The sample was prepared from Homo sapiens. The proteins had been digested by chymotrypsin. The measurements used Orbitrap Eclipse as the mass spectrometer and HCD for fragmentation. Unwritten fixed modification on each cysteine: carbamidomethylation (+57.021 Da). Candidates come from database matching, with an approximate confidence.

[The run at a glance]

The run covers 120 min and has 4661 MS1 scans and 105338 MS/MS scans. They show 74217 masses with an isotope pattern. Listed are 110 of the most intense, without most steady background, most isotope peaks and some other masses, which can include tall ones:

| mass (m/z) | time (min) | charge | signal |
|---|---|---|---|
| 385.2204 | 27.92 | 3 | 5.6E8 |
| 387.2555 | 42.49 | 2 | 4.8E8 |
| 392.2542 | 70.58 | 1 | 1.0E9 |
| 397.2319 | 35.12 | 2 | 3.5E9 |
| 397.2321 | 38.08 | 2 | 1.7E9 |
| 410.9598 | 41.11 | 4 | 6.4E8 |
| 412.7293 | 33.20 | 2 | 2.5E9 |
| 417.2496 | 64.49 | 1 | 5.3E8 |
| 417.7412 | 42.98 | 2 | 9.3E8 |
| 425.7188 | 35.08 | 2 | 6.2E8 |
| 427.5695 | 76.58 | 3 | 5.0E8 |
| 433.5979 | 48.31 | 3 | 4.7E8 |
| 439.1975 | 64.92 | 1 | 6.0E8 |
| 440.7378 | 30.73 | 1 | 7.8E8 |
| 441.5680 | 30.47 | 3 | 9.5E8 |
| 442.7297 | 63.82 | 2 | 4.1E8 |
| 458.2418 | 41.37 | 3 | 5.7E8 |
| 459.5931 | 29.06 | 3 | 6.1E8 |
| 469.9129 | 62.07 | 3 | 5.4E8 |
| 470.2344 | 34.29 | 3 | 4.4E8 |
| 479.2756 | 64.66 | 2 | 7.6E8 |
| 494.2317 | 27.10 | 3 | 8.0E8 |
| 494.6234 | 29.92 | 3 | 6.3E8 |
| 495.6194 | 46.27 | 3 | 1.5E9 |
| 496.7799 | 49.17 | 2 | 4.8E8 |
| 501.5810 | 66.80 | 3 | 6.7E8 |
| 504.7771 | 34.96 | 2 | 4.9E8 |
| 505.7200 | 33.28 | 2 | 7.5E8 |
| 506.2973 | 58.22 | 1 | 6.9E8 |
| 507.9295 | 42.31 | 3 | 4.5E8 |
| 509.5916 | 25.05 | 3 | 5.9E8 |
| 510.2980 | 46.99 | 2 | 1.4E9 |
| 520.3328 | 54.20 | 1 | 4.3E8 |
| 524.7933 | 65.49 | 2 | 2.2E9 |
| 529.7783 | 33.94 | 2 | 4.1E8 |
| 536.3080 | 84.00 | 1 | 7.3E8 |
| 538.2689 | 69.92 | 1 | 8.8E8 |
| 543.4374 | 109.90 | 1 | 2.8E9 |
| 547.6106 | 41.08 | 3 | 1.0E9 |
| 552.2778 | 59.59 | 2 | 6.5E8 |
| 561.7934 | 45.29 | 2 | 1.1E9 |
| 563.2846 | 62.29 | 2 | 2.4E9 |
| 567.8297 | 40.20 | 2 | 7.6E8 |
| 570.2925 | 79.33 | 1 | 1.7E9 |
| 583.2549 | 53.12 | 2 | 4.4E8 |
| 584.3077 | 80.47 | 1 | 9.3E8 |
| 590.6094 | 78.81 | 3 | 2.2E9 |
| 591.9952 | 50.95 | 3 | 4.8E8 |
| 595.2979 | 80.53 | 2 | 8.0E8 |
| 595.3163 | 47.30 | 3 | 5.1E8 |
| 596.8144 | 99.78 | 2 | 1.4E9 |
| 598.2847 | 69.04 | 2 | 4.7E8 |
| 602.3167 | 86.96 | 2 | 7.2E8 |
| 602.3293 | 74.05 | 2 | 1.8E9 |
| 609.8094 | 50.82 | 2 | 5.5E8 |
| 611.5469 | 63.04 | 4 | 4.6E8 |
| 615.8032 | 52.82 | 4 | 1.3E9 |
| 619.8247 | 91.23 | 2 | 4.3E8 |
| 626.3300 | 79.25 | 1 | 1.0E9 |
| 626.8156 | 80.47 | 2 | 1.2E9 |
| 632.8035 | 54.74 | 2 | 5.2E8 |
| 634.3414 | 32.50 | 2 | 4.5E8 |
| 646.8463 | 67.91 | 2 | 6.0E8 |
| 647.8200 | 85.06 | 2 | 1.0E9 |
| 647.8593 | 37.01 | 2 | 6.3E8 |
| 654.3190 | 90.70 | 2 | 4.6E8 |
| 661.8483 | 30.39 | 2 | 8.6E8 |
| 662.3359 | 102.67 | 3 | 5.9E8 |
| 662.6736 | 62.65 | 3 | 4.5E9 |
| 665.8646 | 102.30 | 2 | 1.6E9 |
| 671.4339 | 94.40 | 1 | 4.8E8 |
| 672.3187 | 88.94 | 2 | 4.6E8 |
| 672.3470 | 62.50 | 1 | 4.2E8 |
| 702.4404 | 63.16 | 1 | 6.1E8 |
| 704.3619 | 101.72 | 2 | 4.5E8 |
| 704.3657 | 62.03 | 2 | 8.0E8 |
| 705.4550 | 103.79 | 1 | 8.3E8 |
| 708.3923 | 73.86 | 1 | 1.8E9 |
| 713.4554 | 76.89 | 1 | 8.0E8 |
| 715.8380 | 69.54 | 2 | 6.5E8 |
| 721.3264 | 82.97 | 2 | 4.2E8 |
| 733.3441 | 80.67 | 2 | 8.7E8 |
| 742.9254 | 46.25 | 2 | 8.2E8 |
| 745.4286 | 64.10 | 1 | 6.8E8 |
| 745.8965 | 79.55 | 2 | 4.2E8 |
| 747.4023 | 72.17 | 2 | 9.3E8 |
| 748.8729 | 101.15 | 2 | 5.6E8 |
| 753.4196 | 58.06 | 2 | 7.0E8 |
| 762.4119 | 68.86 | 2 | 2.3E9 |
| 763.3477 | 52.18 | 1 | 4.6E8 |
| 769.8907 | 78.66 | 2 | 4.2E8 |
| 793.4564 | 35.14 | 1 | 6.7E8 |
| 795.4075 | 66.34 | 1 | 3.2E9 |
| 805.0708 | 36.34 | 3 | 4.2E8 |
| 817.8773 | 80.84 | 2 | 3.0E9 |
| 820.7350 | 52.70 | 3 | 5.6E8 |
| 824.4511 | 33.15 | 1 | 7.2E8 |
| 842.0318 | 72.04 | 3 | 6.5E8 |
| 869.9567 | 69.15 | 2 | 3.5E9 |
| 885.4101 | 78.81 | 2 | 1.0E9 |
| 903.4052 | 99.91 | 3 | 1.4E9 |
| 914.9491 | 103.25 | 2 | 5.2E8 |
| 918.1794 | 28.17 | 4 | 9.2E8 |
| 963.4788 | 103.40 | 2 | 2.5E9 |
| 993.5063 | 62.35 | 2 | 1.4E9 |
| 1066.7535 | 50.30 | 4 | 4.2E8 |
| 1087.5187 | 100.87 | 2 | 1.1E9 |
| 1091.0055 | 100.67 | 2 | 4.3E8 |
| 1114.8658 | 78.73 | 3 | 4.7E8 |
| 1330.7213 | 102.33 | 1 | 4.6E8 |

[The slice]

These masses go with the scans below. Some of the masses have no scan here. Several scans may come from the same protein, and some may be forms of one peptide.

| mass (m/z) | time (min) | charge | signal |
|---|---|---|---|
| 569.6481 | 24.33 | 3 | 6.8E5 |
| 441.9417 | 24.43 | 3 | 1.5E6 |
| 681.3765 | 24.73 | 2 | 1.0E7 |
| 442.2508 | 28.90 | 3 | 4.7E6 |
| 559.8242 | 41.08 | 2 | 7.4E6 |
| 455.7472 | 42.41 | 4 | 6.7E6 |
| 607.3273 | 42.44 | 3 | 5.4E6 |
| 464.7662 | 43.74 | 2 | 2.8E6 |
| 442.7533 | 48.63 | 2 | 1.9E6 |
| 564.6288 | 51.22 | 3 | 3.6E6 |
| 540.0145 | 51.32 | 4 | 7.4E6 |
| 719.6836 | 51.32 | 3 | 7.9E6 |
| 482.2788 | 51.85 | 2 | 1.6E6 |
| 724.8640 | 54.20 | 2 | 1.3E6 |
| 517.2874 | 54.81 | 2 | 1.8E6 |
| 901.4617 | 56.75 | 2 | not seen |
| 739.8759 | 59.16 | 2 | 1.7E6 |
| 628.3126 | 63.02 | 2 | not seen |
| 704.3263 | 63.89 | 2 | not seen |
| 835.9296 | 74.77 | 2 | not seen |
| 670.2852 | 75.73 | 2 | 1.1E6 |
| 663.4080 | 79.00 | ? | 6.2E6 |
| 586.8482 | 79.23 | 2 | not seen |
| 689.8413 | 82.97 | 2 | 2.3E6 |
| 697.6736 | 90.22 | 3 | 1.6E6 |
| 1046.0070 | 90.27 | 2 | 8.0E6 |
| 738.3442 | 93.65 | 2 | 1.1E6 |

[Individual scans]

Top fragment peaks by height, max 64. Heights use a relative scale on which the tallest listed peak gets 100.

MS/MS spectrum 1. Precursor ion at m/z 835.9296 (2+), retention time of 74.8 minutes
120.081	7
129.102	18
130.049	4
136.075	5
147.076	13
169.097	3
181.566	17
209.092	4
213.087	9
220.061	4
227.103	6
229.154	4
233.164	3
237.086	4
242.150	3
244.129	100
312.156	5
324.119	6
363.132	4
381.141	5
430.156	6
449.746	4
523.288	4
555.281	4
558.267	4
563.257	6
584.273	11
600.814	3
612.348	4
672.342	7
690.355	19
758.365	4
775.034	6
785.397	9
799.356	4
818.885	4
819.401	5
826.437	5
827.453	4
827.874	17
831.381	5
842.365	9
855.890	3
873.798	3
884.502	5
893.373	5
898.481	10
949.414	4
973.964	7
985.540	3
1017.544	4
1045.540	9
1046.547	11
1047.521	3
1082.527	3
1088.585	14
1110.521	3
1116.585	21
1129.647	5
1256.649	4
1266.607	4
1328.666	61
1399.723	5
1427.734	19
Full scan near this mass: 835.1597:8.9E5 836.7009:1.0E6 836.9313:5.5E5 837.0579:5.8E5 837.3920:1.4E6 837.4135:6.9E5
Interpreted peaks: 147.076 (y1 +Q); 244.129 (y2 +P); 555.281 (y5 +PDV); 558.267 (b6); 785.397 (b8 +VQ); 898.481 (b9 +I); 449.746 (b9^2); 1045.540 (b10 +F); 1116.585 (b11 +A); 1328.666 (b13 +PD); 1427.734 (b14 +V); 130.049 (y1-17); 227.103 (y2-17); 1088.585 (a11); 169.097 (int. AP); 213.087 (int. PD); 242.150 (int. QI); 312.156 (int. PDV); 120.081 (imm F); 1046.547 (b10 13C)
First choice: SRGGAEVQIFAPDVPQ (prob. 0.95)

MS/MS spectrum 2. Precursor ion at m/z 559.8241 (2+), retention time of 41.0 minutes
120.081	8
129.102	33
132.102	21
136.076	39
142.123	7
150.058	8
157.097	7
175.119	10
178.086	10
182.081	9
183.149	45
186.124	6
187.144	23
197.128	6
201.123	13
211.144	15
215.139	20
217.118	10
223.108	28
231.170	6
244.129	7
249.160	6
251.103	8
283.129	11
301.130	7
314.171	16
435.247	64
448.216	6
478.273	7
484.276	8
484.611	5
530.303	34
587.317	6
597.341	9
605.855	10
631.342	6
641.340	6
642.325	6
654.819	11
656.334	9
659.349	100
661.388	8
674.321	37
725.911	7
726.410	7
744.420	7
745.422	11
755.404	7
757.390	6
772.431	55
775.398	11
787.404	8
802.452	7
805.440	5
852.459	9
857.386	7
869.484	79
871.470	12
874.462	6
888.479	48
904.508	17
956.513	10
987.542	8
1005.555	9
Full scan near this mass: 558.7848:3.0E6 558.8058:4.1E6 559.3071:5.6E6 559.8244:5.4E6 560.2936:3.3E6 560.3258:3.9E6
Interpreted peaks: 132.102 (y1 +L); 231.170 (y2 +V); 904.508 (y10); 1005.555 (y11 +T); 215.139 (b2 +IT); 744.420 (b8); 888.479 (b10 +SG); 987.542 (b11 +V); 197.128 (b2-18); 314.171 (b7-18^2); 726.410 (b8-18); 187.144 (a2)
First choice: ITSGKGTVSGVL (prob. 0.90)

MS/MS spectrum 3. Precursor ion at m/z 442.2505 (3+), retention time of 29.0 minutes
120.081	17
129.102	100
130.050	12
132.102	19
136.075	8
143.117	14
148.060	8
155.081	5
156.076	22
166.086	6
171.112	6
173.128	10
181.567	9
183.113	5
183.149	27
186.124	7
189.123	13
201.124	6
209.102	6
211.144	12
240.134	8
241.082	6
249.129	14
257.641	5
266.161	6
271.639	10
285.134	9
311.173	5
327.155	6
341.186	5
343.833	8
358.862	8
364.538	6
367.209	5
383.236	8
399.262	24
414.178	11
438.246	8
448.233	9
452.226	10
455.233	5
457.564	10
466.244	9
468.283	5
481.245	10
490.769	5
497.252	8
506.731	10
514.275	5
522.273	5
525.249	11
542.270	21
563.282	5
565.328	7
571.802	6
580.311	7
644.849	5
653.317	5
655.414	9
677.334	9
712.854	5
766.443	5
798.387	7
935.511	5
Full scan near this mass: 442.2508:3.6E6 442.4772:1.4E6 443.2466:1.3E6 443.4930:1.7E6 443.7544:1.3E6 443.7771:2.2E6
Interpreted peaks: 132.102 (y1 +L); 189.123 (y2 +G); 399.262 (y4 +PI); 655.414 (y7 +AGK); 542.270 (b4); 271.639 (b4^2); 798.387 (b7 +QAG); 171.112 (y2-18); 766.443 (y8-17); 240.134 (b2-18); 525.249 (b4-17); 327.155 (b5-17^2); 455.233 (b8-17^2); 514.275 (a4); 414.178 (int. EFH); 120.081 (imm F)
First choice: KEFHQAGKPIGL (prob. 0.99)

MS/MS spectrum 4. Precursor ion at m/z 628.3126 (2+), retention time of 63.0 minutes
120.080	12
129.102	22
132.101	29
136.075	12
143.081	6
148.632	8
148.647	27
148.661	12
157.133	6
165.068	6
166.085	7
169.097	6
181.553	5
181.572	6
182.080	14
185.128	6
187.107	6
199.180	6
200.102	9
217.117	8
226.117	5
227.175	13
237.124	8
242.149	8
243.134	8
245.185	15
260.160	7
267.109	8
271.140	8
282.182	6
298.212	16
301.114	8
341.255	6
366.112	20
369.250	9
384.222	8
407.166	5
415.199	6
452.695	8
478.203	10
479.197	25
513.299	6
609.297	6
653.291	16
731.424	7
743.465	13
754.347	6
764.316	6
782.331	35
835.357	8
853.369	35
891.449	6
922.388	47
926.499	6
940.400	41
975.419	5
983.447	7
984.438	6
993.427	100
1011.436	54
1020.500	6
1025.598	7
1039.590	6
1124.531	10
Interpreted peaks: 132.101 (y1 +L); 245.185 (y2 +I); 653.291 (b6); 782.331 (b7 +E); 853.369 (b8 +A); 940.400 (b9 +S); 1011.436 (b10 +A); 1124.531 (b11 +I); 227.175 (y2-18); 298.212 (y3-18); 764.316 (b7-18); 835.357 (b8-18); 922.388 (b9-18); 993.427 (b10-18); 983.447 (a10); 157.133 (int. AI-28); 185.128 (int. AI); 243.134 (int. EI); 267.109 (int. HE)
First choice: DGTEIHEASAIL (prob. 0.98)

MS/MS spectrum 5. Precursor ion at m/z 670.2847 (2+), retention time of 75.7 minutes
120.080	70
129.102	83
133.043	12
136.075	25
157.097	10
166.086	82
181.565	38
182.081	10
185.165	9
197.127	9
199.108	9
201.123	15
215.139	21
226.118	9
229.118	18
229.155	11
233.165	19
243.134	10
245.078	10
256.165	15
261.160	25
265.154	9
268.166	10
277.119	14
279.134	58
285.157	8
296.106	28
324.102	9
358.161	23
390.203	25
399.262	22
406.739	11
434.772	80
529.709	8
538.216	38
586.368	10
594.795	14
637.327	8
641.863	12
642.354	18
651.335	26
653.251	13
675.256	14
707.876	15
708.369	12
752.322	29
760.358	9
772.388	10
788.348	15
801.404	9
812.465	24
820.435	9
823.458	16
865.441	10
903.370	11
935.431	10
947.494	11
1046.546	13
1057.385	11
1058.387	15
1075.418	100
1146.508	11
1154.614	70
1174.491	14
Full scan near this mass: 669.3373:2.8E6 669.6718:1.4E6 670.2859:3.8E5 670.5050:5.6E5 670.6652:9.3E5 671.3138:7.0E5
Interpreted peaks: 166.086 (y1 +F); 265.154 (y2 +V); 324.102 (b2 +CY); 675.256 (b5 +VDH); 788.348 (b6 +L); 903.370 (b7 +D); 1075.418 (b9 +GD); 538.216 (b9^2); 1174.491 (b10 +V); 1057.385 (b9-18); 133.043 (a1); 296.106 (a2); 120.080 (imm F); 136.075 (imm Y)
First choice: CYVDHLDGDVF (prob. 0.99)

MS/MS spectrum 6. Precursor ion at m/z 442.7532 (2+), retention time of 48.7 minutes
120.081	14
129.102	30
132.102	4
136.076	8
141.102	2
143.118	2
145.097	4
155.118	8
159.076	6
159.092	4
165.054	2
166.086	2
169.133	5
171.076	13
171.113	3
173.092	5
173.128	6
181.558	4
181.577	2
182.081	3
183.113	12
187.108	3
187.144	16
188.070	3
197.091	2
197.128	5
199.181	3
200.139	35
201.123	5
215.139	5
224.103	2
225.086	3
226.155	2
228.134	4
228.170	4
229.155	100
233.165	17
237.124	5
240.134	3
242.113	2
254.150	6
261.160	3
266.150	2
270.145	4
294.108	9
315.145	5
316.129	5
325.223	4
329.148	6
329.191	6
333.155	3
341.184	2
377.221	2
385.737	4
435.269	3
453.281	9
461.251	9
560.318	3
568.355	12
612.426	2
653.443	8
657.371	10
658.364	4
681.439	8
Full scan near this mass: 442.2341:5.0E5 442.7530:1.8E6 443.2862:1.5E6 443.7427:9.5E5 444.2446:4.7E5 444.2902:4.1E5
Interpreted peaks: 333.155 (y2 +QW); 461.251 (y3 +K); 560.318 (y4 +V); 657.371 (y5 +P); 329.191 (y5^2); 228.134 (b2 +NL); 315.145 (y2-18); 316.129 (y2-17); 377.221 (y6-17^2); 200.139 (a2); 159.092 (imm W)
First choice: NLPVKQW (prob. 0.90)

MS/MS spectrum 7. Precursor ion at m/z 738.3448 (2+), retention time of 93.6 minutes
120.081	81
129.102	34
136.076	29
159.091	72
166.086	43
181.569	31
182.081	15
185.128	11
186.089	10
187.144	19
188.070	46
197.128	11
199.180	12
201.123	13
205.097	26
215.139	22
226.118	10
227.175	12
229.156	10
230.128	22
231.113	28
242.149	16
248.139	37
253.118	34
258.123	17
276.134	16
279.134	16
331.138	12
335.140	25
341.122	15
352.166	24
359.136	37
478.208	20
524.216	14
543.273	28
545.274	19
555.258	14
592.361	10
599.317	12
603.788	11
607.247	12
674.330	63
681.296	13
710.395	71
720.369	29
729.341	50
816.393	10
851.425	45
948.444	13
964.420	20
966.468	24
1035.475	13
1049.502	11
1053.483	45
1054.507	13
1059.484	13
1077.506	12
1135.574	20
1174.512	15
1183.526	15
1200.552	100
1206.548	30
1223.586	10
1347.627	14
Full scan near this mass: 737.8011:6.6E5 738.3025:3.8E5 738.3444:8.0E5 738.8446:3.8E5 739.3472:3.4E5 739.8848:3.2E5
Interpreted peaks: 166.086 (y1 +F); 253.118 (y2 +S); 851.425 (y7); 1053.483 (y9 +SD); 1200.552 (y10 +F); 1347.627 (y11 +F); 276.134 (b2 +QF); 948.444 (y8-18); 1035.475 (y9-18); 1183.526 (y10-17); 258.123 (b2-18); 607.247 (b5-18); 964.420 (b8-17); 1077.506 (b9-17); 1206.548 (b10-17); 248.139 (a2); 729.341 (p-18^2); 120.081 (imm F)
First choice: QFFSDARELESF (prob. 0.99)

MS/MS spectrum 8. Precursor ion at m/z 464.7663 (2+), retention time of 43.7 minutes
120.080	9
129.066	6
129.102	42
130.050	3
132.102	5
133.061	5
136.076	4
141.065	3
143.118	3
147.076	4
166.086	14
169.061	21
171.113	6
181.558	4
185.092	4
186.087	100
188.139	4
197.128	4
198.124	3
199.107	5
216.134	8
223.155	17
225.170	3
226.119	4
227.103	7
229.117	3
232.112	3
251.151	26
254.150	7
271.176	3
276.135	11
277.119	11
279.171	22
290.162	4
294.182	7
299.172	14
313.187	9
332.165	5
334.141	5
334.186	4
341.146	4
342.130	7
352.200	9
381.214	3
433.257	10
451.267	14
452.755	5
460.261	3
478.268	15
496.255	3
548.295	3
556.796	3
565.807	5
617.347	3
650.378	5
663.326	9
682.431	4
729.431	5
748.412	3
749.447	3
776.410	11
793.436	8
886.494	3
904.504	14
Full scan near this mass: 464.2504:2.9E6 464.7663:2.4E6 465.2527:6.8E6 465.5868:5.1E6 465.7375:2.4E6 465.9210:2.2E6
Interpreted peaks: 166.086 (y1 +F); 294.182 (y2 +K); 381.214 (y3 +S); 478.268 (y4 +P); 251.151 (b2 +HL); 352.200 (b3 +T); 451.267 (b4 +V); 460.261 (y4-18); 334.186 (b3-18); 433.257 (b4-18); 617.347 (b6-18); 223.155 (a2); 313.187 (int. PSK); 120.080 (imm F)
First choice: HLTVPSKF (prob. 0.99)

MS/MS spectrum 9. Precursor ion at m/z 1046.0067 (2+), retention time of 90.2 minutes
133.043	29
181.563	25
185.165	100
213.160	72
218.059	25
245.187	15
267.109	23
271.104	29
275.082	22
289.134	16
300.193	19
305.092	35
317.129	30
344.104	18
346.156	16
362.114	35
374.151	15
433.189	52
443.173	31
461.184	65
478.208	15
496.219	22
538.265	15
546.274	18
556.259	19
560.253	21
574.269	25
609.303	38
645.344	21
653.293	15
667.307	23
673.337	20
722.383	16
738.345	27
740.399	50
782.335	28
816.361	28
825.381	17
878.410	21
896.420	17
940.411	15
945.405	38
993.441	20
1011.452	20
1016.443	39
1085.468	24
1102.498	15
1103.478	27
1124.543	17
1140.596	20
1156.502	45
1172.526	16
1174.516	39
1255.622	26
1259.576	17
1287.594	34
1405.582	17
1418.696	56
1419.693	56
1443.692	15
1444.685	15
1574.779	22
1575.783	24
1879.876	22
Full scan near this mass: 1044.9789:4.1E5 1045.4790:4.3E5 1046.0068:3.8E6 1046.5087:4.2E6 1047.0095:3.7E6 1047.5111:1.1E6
Interpreted peaks: 245.187 (y2 +IL); 740.399 (y7); 1140.596 (y11); 1255.622 (y12 +D); 1418.696 (y13 +Y); 1574.779 (y15 +GV); 896.420 (y17^2 +GC); 213.160 (b2 +VL); 300.193 (b3 +S); 574.269 (b6 +GCG); 673.337 (b7 +V); 722.383 (y7-18); 556.259 (b6-18); 185.165 (a2); 546.274 (a6); 645.344 (a7); 275.082 (int. GCG); 305.092 (int. SGC); 317.129 (int. CGV); 362.114 (int. SGCG); 374.151 (int. GCGV); 133.043 (imm C(cam)); 1419.693 (y13 13C); 1575.783 (y15 13C)
First choice: VLSGCGVYDGTEIHEASAIL (prob. 0.90)

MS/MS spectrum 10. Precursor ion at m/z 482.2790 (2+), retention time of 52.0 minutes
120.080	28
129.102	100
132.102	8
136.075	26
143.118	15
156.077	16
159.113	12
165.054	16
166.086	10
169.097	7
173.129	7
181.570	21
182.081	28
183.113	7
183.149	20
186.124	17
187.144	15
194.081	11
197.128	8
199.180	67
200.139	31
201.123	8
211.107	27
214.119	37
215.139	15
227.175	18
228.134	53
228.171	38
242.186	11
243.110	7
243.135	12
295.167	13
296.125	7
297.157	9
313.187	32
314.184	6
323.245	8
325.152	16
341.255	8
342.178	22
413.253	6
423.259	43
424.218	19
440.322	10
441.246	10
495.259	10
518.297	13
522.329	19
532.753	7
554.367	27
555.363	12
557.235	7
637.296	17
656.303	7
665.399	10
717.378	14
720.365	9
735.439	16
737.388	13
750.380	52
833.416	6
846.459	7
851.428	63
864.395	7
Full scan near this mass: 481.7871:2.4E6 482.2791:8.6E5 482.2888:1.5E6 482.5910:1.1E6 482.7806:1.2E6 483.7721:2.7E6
Interpreted peaks: 182.081 (y1 +Y); 296.125 (y2 +N); 424.218 (y3 +K); 495.259 (y4 +A); 737.388 (y6 +EI); 227.175 (b2 +LI); 720.365 (y6-17); 522.329 (b5-18); 199.180 (a2); 136.075 (imm Y)
First choice: LIEIAKNY (prob. 0.95)
Probable co-eluting peptide: VQNVVKLY (2+), giving 228.134 (b2); 295.167 (y2); 342.178 (b3); 423.259 (y3); 441.246 (b4); 735.439 (y6)

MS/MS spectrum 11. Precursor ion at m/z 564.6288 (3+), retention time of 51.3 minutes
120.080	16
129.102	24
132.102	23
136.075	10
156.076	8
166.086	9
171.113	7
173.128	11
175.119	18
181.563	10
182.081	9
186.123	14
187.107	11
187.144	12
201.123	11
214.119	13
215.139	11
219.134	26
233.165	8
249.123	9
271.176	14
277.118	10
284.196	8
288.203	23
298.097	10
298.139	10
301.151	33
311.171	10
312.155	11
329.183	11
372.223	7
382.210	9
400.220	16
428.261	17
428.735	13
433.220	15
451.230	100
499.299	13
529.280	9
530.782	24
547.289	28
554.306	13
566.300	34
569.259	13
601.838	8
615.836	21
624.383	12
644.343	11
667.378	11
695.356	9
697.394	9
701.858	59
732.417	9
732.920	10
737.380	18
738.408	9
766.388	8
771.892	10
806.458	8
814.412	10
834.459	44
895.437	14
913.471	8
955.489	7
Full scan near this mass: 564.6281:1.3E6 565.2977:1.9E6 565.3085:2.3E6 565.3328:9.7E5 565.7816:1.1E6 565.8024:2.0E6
Interpreted peaks: 132.102 (y1 +L); 219.134 (y2 +S); 499.299 (b5); 697.394 (b7 +PT); 834.459 (b8 +H); 530.782 (b10^2 +PE); 566.300 (b11^2 +A); 615.836 (b12^2 +V); 644.343 (b13^2 +G); 701.858 (b14^2 +D); 737.380 (b15^2 +A); 201.123 (y2-18); 771.892 (b16-18^2); 806.458 (a8); 298.139 (int. PEA); 433.220 (int. PTHP); 569.259 (int. PEAVGD)
First choice: GRVSVPTHPEAVGDASL (prob. 0.99)

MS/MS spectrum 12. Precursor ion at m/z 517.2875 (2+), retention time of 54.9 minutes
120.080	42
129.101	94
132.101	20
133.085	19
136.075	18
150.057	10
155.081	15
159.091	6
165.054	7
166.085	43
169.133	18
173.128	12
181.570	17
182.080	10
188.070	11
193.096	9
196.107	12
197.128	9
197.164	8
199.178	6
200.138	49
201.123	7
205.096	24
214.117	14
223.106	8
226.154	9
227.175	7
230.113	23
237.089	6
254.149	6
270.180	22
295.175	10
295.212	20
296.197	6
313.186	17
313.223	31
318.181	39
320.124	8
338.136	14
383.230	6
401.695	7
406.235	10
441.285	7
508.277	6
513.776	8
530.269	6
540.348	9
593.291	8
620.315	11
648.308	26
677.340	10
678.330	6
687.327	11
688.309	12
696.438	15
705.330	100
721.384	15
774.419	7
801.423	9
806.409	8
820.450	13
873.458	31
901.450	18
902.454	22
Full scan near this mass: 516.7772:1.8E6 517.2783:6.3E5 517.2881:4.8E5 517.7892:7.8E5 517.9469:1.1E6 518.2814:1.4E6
Interpreted peaks: 182.080 (y1 +Y); 593.291 (y5); 200.138 (b2 +KA); 313.223 (b3 +I); 441.285 (b4 +Q); 383.230 (b7^2 +LNP); 295.212 (b3-18); 296.197 (b3-17); 508.277 (p-18^2); 136.075 (imm Y)
First choice: KAIQLNPSY (prob. 0.55) / another sequence or form (prob. 0.45)

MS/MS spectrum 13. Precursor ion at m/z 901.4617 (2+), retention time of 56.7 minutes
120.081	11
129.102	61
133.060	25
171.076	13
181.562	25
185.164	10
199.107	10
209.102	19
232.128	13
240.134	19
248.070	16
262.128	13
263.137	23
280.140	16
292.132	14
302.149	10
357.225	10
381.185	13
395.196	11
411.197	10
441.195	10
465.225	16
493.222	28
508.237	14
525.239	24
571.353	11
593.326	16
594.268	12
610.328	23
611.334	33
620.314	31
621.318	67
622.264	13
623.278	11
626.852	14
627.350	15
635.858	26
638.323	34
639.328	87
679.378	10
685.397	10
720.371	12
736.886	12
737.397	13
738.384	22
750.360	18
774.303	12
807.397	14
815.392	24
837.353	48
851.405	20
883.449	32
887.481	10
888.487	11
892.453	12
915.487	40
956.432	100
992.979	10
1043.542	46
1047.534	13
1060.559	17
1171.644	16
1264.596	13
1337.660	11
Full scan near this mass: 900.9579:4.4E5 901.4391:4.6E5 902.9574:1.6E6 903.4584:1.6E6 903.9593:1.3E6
Interpreted peaks: 508.237 (y8^2); 357.225 (b3 +RTV); 571.353 (b5 +TI); 685.397 (b6 +N); 915.487 (b8 +TE); 1043.542 (b9 +Q); 1171.644 (b10 +K); 635.858 (b11^2 +V); 679.378 (b12^2 +S); 736.886 (b13^2 +D); 626.852 (b11-18^2); 627.350 (b11-17^2); 892.453 (p-17^2); 120.081 (imm F)
First choice: RTVTINTEQKVSDFY with an M+1 precursor (prob. 0.99)

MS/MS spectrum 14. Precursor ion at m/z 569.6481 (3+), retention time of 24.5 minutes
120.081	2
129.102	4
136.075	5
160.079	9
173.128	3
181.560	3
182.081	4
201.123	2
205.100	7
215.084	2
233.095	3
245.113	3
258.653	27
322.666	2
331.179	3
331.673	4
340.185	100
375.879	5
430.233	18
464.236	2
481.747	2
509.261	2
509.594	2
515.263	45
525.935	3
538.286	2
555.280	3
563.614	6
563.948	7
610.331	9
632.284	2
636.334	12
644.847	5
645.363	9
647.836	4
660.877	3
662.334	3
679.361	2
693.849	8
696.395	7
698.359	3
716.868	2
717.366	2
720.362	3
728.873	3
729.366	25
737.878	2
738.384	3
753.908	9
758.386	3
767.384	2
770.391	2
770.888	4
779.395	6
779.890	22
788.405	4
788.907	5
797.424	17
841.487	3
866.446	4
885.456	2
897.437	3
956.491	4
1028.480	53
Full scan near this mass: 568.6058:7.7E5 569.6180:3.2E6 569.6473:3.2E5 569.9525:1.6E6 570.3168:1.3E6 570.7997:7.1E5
Interpreted peaks: 645.363 (y6); 841.487 (y8 +PV); 660.877 (y12^2); 696.395 (y13^2 +A); 753.908 (y14^2 +D); 797.424 (y15^2 +S); 201.123 (b2 +LS); 866.446 (b8); 788.907 (y15-17^2); 555.280 (b6-18); 173.128 (a2)
First choice: LSDASVRHPVTVARAQ (prob. 0.90)

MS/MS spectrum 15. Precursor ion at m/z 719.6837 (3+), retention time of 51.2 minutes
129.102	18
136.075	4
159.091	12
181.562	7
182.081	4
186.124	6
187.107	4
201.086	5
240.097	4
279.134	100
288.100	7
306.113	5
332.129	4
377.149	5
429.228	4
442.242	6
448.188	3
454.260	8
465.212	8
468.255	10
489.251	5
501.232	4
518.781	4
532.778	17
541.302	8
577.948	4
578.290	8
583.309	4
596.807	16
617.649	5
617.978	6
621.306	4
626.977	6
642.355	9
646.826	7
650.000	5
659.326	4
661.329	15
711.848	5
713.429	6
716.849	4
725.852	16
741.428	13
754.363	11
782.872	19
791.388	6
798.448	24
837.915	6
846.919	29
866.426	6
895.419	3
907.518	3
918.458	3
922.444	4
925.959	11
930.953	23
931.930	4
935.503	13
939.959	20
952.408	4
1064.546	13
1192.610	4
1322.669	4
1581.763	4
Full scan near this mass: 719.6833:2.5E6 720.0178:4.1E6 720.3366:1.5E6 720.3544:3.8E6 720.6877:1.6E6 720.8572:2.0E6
Interpreted peaks: 182.081 (y1 +Y); 279.134 (y2 +P); 465.212 (y3 +W); 442.242 (b4); 541.302 (b5 +V); 642.355 (b6 +T); 741.428 (b7 +V); 798.448 (b8 +G); 935.503 (b9 +H); 468.255 (b9^2); 1064.546 (b10 +E); 532.778 (b10^2); 1192.610 (b11 +Q); 596.807 (b11^2); 661.329 (b12^2 +E); 725.852 (b13^2 +E); 754.363 (b14^2 +G); 782.872 (b15^2 +G); 846.919 (b16^2 +K); 939.959 (b17^2 +W); 716.849 (b13-18^2); 837.915 (b16-18^2); 930.953 (b17-18^2); 713.429 (a7); 186.124 (int. GK); 429.228 (int. GGKW); 136.075 (imm Y); 159.091 (imm W)
First choice: RGVEVTVGHEQEEGGKWPY (prob. 0.99)

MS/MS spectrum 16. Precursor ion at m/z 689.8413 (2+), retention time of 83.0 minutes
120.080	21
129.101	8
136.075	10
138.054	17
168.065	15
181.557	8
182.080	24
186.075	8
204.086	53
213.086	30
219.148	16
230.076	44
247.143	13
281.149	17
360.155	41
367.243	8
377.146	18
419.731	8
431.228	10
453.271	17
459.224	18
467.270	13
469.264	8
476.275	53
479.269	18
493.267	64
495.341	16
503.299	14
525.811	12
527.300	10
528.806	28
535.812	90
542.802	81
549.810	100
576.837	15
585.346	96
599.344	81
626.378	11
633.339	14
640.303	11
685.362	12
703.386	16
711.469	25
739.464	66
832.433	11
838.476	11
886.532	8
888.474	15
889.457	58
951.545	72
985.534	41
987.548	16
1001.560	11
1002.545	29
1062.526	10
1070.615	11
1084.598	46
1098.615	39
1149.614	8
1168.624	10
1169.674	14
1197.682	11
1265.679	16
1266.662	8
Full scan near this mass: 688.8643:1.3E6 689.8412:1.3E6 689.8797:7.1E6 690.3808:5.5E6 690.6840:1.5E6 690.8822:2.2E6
Interpreted peaks: 703.386 (y5); 832.433 (y6 +E); 889.457 (y7 +G); 1002.545 (y8 +L); 1149.614 (y9 +F); 230.076 (b2 +DN); 377.146 (b3 +F); 493.267 (y8-17^2); 120.080 (imm F)
First choice: DNFLGEVRDKW (prob. 0.99)

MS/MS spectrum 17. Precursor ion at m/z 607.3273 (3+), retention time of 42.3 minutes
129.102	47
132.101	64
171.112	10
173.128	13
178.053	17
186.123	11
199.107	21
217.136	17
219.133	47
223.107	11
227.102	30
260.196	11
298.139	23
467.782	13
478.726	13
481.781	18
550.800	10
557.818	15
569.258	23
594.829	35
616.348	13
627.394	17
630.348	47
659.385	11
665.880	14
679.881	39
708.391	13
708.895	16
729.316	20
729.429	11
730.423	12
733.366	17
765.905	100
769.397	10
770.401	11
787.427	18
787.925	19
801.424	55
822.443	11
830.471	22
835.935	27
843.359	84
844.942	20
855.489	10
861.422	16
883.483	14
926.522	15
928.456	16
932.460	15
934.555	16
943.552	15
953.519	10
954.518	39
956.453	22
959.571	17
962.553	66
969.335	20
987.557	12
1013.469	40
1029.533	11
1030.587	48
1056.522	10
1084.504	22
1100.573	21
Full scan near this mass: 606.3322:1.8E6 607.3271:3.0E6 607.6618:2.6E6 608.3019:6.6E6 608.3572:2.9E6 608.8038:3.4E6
Against scan 11, the neutral mass is about 128.10 Da heavier. The peaks in common include scan 11's y1 and y2. Moved by the same mass, divided by the ion's charge: scan 11's b5 to 627.394 (b6 here), b8 to 962.553 (b9 here), b10^2 to 594.829 (b11^2 here), b11^2 to 630.348 (b12^2 here), b12^2 to 679.881 (b13^2 here).
Interpreted peaks: 132.101 (y1 +L); 219.133 (y2 +S); 186.123 (b2 +KG); 627.394 (b6); 962.553 (b9 +PTH); 481.781 (b9^2); 594.829 (b11^2 +PE); 630.348 (b12^2 +A); 679.881 (b13^2 +V); 708.391 (b14^2 +G); 765.905 (b15^2 +D); 801.424 (b16^2 +A); 844.942 (b17^2 +S); 835.935 (b17-18^2); 934.555 (a9); 298.139 (int. PEA); 569.258 (int. PEAVGD); 708.895 (b14^2 13C)
First choice: KGRVSVPTHPEAVGDASL (prob. 0.99)
Probable co-eluting peptide: ERAEAGDNLGAL (2+), giving 729.316 (b7); 843.359 (b8); 1013.469 (b10); 1084.504 (b11)

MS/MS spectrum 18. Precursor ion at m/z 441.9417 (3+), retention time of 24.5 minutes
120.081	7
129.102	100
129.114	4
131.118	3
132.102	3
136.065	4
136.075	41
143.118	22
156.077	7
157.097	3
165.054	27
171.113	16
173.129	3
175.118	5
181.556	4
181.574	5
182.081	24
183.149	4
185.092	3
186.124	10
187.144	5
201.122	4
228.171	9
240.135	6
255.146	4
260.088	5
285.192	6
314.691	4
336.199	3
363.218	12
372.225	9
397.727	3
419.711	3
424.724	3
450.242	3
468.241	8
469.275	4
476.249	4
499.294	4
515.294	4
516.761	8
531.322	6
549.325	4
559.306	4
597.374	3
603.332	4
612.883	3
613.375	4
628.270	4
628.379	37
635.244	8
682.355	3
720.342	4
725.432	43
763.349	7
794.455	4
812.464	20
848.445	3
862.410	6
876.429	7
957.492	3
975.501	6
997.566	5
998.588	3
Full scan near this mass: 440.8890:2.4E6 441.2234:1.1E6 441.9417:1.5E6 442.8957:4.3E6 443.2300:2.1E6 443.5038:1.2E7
Interpreted peaks: 132.102 (y1 +L); 531.322 (y5); 628.379 (y6 +P); 314.691 (y6^2); 725.432 (y7 +P); 363.218 (y7^2); 812.464 (y8 +S); 499.294 (y10^2 +GK); 612.883 (y12^2 +KV); 228.171 (b2 +VK); 201.122 (y2-18); 794.455 (y8-18); 397.727 (y8-18^2); 285.192 (int. KVG); 372.225 (int. VGKS); 129.114 (imm R)
First choice: VKVGKSPPVRGSL (prob. 0.99)

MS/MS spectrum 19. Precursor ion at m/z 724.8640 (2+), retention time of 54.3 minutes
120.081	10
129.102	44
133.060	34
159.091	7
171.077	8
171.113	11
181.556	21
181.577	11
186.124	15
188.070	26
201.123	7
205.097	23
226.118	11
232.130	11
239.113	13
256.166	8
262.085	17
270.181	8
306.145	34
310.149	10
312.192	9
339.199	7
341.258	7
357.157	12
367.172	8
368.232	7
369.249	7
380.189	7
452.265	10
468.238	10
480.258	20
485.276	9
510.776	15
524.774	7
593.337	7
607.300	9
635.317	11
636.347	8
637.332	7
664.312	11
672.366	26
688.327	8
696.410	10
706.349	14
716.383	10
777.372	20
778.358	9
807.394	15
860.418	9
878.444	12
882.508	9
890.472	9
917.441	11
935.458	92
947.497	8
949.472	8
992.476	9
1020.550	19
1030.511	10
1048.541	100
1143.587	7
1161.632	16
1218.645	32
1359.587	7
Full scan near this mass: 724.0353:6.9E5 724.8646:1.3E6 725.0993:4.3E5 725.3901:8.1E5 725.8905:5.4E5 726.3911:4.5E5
Interpreted peaks: 205.097 (y1 +W); 306.145 (y2 +T); 777.372 (y6); 186.124 (b2 +GK); 672.366 (b7); 882.508 (b9 +PI); 1143.587 (b11 +TC); 368.232 (b4-18); 159.091 (imm W)
First choice: GKVTGTQPITCTW (prob. 0.90)

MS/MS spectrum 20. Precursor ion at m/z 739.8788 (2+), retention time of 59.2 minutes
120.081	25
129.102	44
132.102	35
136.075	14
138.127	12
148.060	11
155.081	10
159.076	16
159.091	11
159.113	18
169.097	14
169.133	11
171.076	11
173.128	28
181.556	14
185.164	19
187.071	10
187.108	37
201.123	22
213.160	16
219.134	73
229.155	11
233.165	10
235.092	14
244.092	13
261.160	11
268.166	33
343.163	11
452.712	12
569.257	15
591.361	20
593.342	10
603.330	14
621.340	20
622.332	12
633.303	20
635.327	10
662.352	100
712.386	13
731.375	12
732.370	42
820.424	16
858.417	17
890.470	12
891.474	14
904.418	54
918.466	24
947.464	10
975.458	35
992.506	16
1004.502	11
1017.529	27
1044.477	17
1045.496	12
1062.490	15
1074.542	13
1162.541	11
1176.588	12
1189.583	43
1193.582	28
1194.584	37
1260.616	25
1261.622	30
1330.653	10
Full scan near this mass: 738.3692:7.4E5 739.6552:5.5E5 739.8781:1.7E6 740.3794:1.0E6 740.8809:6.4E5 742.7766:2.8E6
Relative to scan 11, this peptide measures about 213.12 Da lighter. The peaks in common include scan 11's y1 and y2. Moved by the same mass: that scan's b8 to 621.340 (b6 here).
Interpreted peaks: 132.102 (y1 +L); 219.134 (y2 +S); 858.417 (y9); 1193.582 (y12 +PTH); 187.108 (b2 +VS); 621.340 (b6); 918.466 (b9 +PEA); 1017.529 (b10 +V); 1189.583 (b12 +GD); 1260.616 (b13 +A); 201.123 (y2-18); 169.097 (b2-18); 268.166 (b3-18); 603.330 (b6-18); 159.113 (a2); 593.342 (a6); 890.470 (a9); 244.092 (int. GDA); 343.163 (int. AVGD); 569.257 (int. PEAVGD); 891.474 (a9 13C); 1194.584 (y12 13C); 1261.622 (b13 13C)
First choice: VSVPTHPEAVGDASL (prob. 0.99)

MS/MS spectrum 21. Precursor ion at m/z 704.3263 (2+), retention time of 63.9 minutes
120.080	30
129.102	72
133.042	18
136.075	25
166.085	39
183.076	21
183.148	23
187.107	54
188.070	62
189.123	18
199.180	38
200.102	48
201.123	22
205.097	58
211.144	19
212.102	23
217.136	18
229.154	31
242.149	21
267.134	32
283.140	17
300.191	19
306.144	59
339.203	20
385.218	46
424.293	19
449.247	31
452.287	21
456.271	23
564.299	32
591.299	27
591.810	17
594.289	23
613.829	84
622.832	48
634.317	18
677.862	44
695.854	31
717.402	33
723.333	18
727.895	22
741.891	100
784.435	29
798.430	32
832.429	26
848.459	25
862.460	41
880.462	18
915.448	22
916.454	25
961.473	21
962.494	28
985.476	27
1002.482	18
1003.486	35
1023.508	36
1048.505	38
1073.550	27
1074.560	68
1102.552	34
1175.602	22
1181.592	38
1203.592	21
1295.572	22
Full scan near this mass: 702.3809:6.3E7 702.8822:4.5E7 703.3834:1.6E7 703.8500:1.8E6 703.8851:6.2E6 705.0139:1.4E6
Interpreted peaks: 166.085 (y1 +F); 267.134 (y2 +T); 634.317 (b6); 211.144 (b2-17); 120.080 (imm F); 136.075 (imm Y)
First choice: KVSDGFYGTGETF (prob. 0.90)

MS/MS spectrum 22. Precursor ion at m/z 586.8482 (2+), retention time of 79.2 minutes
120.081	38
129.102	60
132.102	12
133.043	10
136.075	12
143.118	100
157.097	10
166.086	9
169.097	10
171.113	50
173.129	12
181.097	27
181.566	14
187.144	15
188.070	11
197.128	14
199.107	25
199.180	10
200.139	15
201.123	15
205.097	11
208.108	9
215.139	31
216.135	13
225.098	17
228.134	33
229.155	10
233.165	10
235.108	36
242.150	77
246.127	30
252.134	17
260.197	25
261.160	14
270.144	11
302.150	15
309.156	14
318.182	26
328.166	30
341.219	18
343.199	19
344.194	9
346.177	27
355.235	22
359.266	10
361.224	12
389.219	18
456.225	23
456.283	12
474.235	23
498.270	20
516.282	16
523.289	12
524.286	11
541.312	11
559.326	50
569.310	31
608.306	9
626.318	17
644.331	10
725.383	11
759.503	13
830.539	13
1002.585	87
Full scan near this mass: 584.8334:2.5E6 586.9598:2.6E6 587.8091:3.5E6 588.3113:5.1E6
Interpreted peaks: 132.102 (y1 +L); 260.197 (y2 +K); 359.266 (y3 +V); 759.503 (y7); 830.539 (y8 +A); 1002.585 (y10 +GD); 171.113 (b2 +AV); 228.134 (b3 +G); 143.118 (a2); 200.139 (a3)
First choice: AVGDASLTVVKL (prob. 0.99)

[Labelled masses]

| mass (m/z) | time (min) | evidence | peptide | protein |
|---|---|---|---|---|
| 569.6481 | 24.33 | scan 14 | LSDASVRHPVTVARAQ | VCAN |
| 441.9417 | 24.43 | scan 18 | VKVGKSPPVRGSL | VCAN |
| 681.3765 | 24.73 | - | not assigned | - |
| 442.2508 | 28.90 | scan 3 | KEFHQAGKPIGL | GATD3 |
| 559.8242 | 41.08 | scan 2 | ITSGKGTVSGVL | OXR1 |
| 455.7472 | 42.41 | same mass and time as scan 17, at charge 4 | KGRVSVPTHPEAVGDASL | VCAN |
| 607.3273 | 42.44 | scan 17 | KGRVSVPTHPEAVGDASL | VCAN |
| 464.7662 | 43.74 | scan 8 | HLTVPSKF | VCAN |
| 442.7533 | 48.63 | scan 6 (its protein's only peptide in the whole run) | NLPVKQW | ALG6 (rests on one peptide) |
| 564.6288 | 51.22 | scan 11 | GRVSVPTHPEAVGDASL | VCAN |
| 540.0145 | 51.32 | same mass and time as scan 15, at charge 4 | RGVEVTVGHEQEEGGKWPY | GATD3 |
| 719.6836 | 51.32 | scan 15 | RGVEVTVGHEQEEGGKWPY | GATD3 |
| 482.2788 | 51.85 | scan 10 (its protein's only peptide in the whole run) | LIEIAKNY | IST1 (rests on one peptide) |
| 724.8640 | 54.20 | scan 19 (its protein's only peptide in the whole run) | GKVTGTQPITCTW | MYLK (rests on one peptide) |
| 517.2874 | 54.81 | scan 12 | KAIQLNPSY (uncertain) | - |
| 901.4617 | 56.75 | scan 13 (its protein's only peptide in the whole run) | RTVTINTEQKVSDFY with an M+1 precursor | MYLK (rests on one peptide) |
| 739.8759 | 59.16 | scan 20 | VSVPTHPEAVGDASL | VCAN |
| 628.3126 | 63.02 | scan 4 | DGTEIHEASAIL | GATD3 |
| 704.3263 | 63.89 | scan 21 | KVSDGFYGTGETF | OXR1 |
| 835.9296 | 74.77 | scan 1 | SRGGAEVQIFAPDVPQ | GATD3 |
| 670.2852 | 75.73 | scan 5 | CYVDHLDGDVF | VCAN |
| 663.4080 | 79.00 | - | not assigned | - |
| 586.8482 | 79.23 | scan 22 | AVGDASLTVVKL | VCAN |
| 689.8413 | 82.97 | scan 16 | DNFLGEVRDKW | MACF1 |
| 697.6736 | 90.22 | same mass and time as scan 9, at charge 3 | VLSGCGVYDGTEIHEASAIL | GATD3 |
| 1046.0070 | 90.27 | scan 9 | VLSGCGVYDGTEIHEASAIL | GATD3 |
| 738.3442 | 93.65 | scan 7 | QFFSDARELESF | MACF1 |

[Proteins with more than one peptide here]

- Scans 1, 3, 4, 9 and 15: 5 peptides of Glutamine amidotransferase-like class 1 domain-containing protein 3, mitochondrial (GATD3, P0DPI2). These scans cover residues 48-67, 71-86, 164-175 and 188-206 of its 268 residues.
- Scans 2 and 21: 2 peptides of Oxidation resistance protein 1 (OXR1, Q8N573). These scans cover residues 222-233 and 784-796 of its 874 residues.
- Scans 5, 8, 11, 14, 17, 18, 20 and 22: 8 peptides of Versican core protein (VCAN, P13611). These scans cover residues 24-36, 98-120, 243-261 and 299-314 of its 3396 residues.
- Scans 7 and 16: 2 peptides of Microtubule-actin cross-linking factor 1, isoforms 1/2/3/4/5 (MACF1, Q9UPN3). These scans cover residues 790-801 and 6632-6642 of its 7388 residues.
- Scans 13 and 19: 2 peptides of Myosin light chain kinase, smooth muscle (MYLK, Q15746). These scans cover residues 1259-1271 and 1450-1464 of its 1914 residues.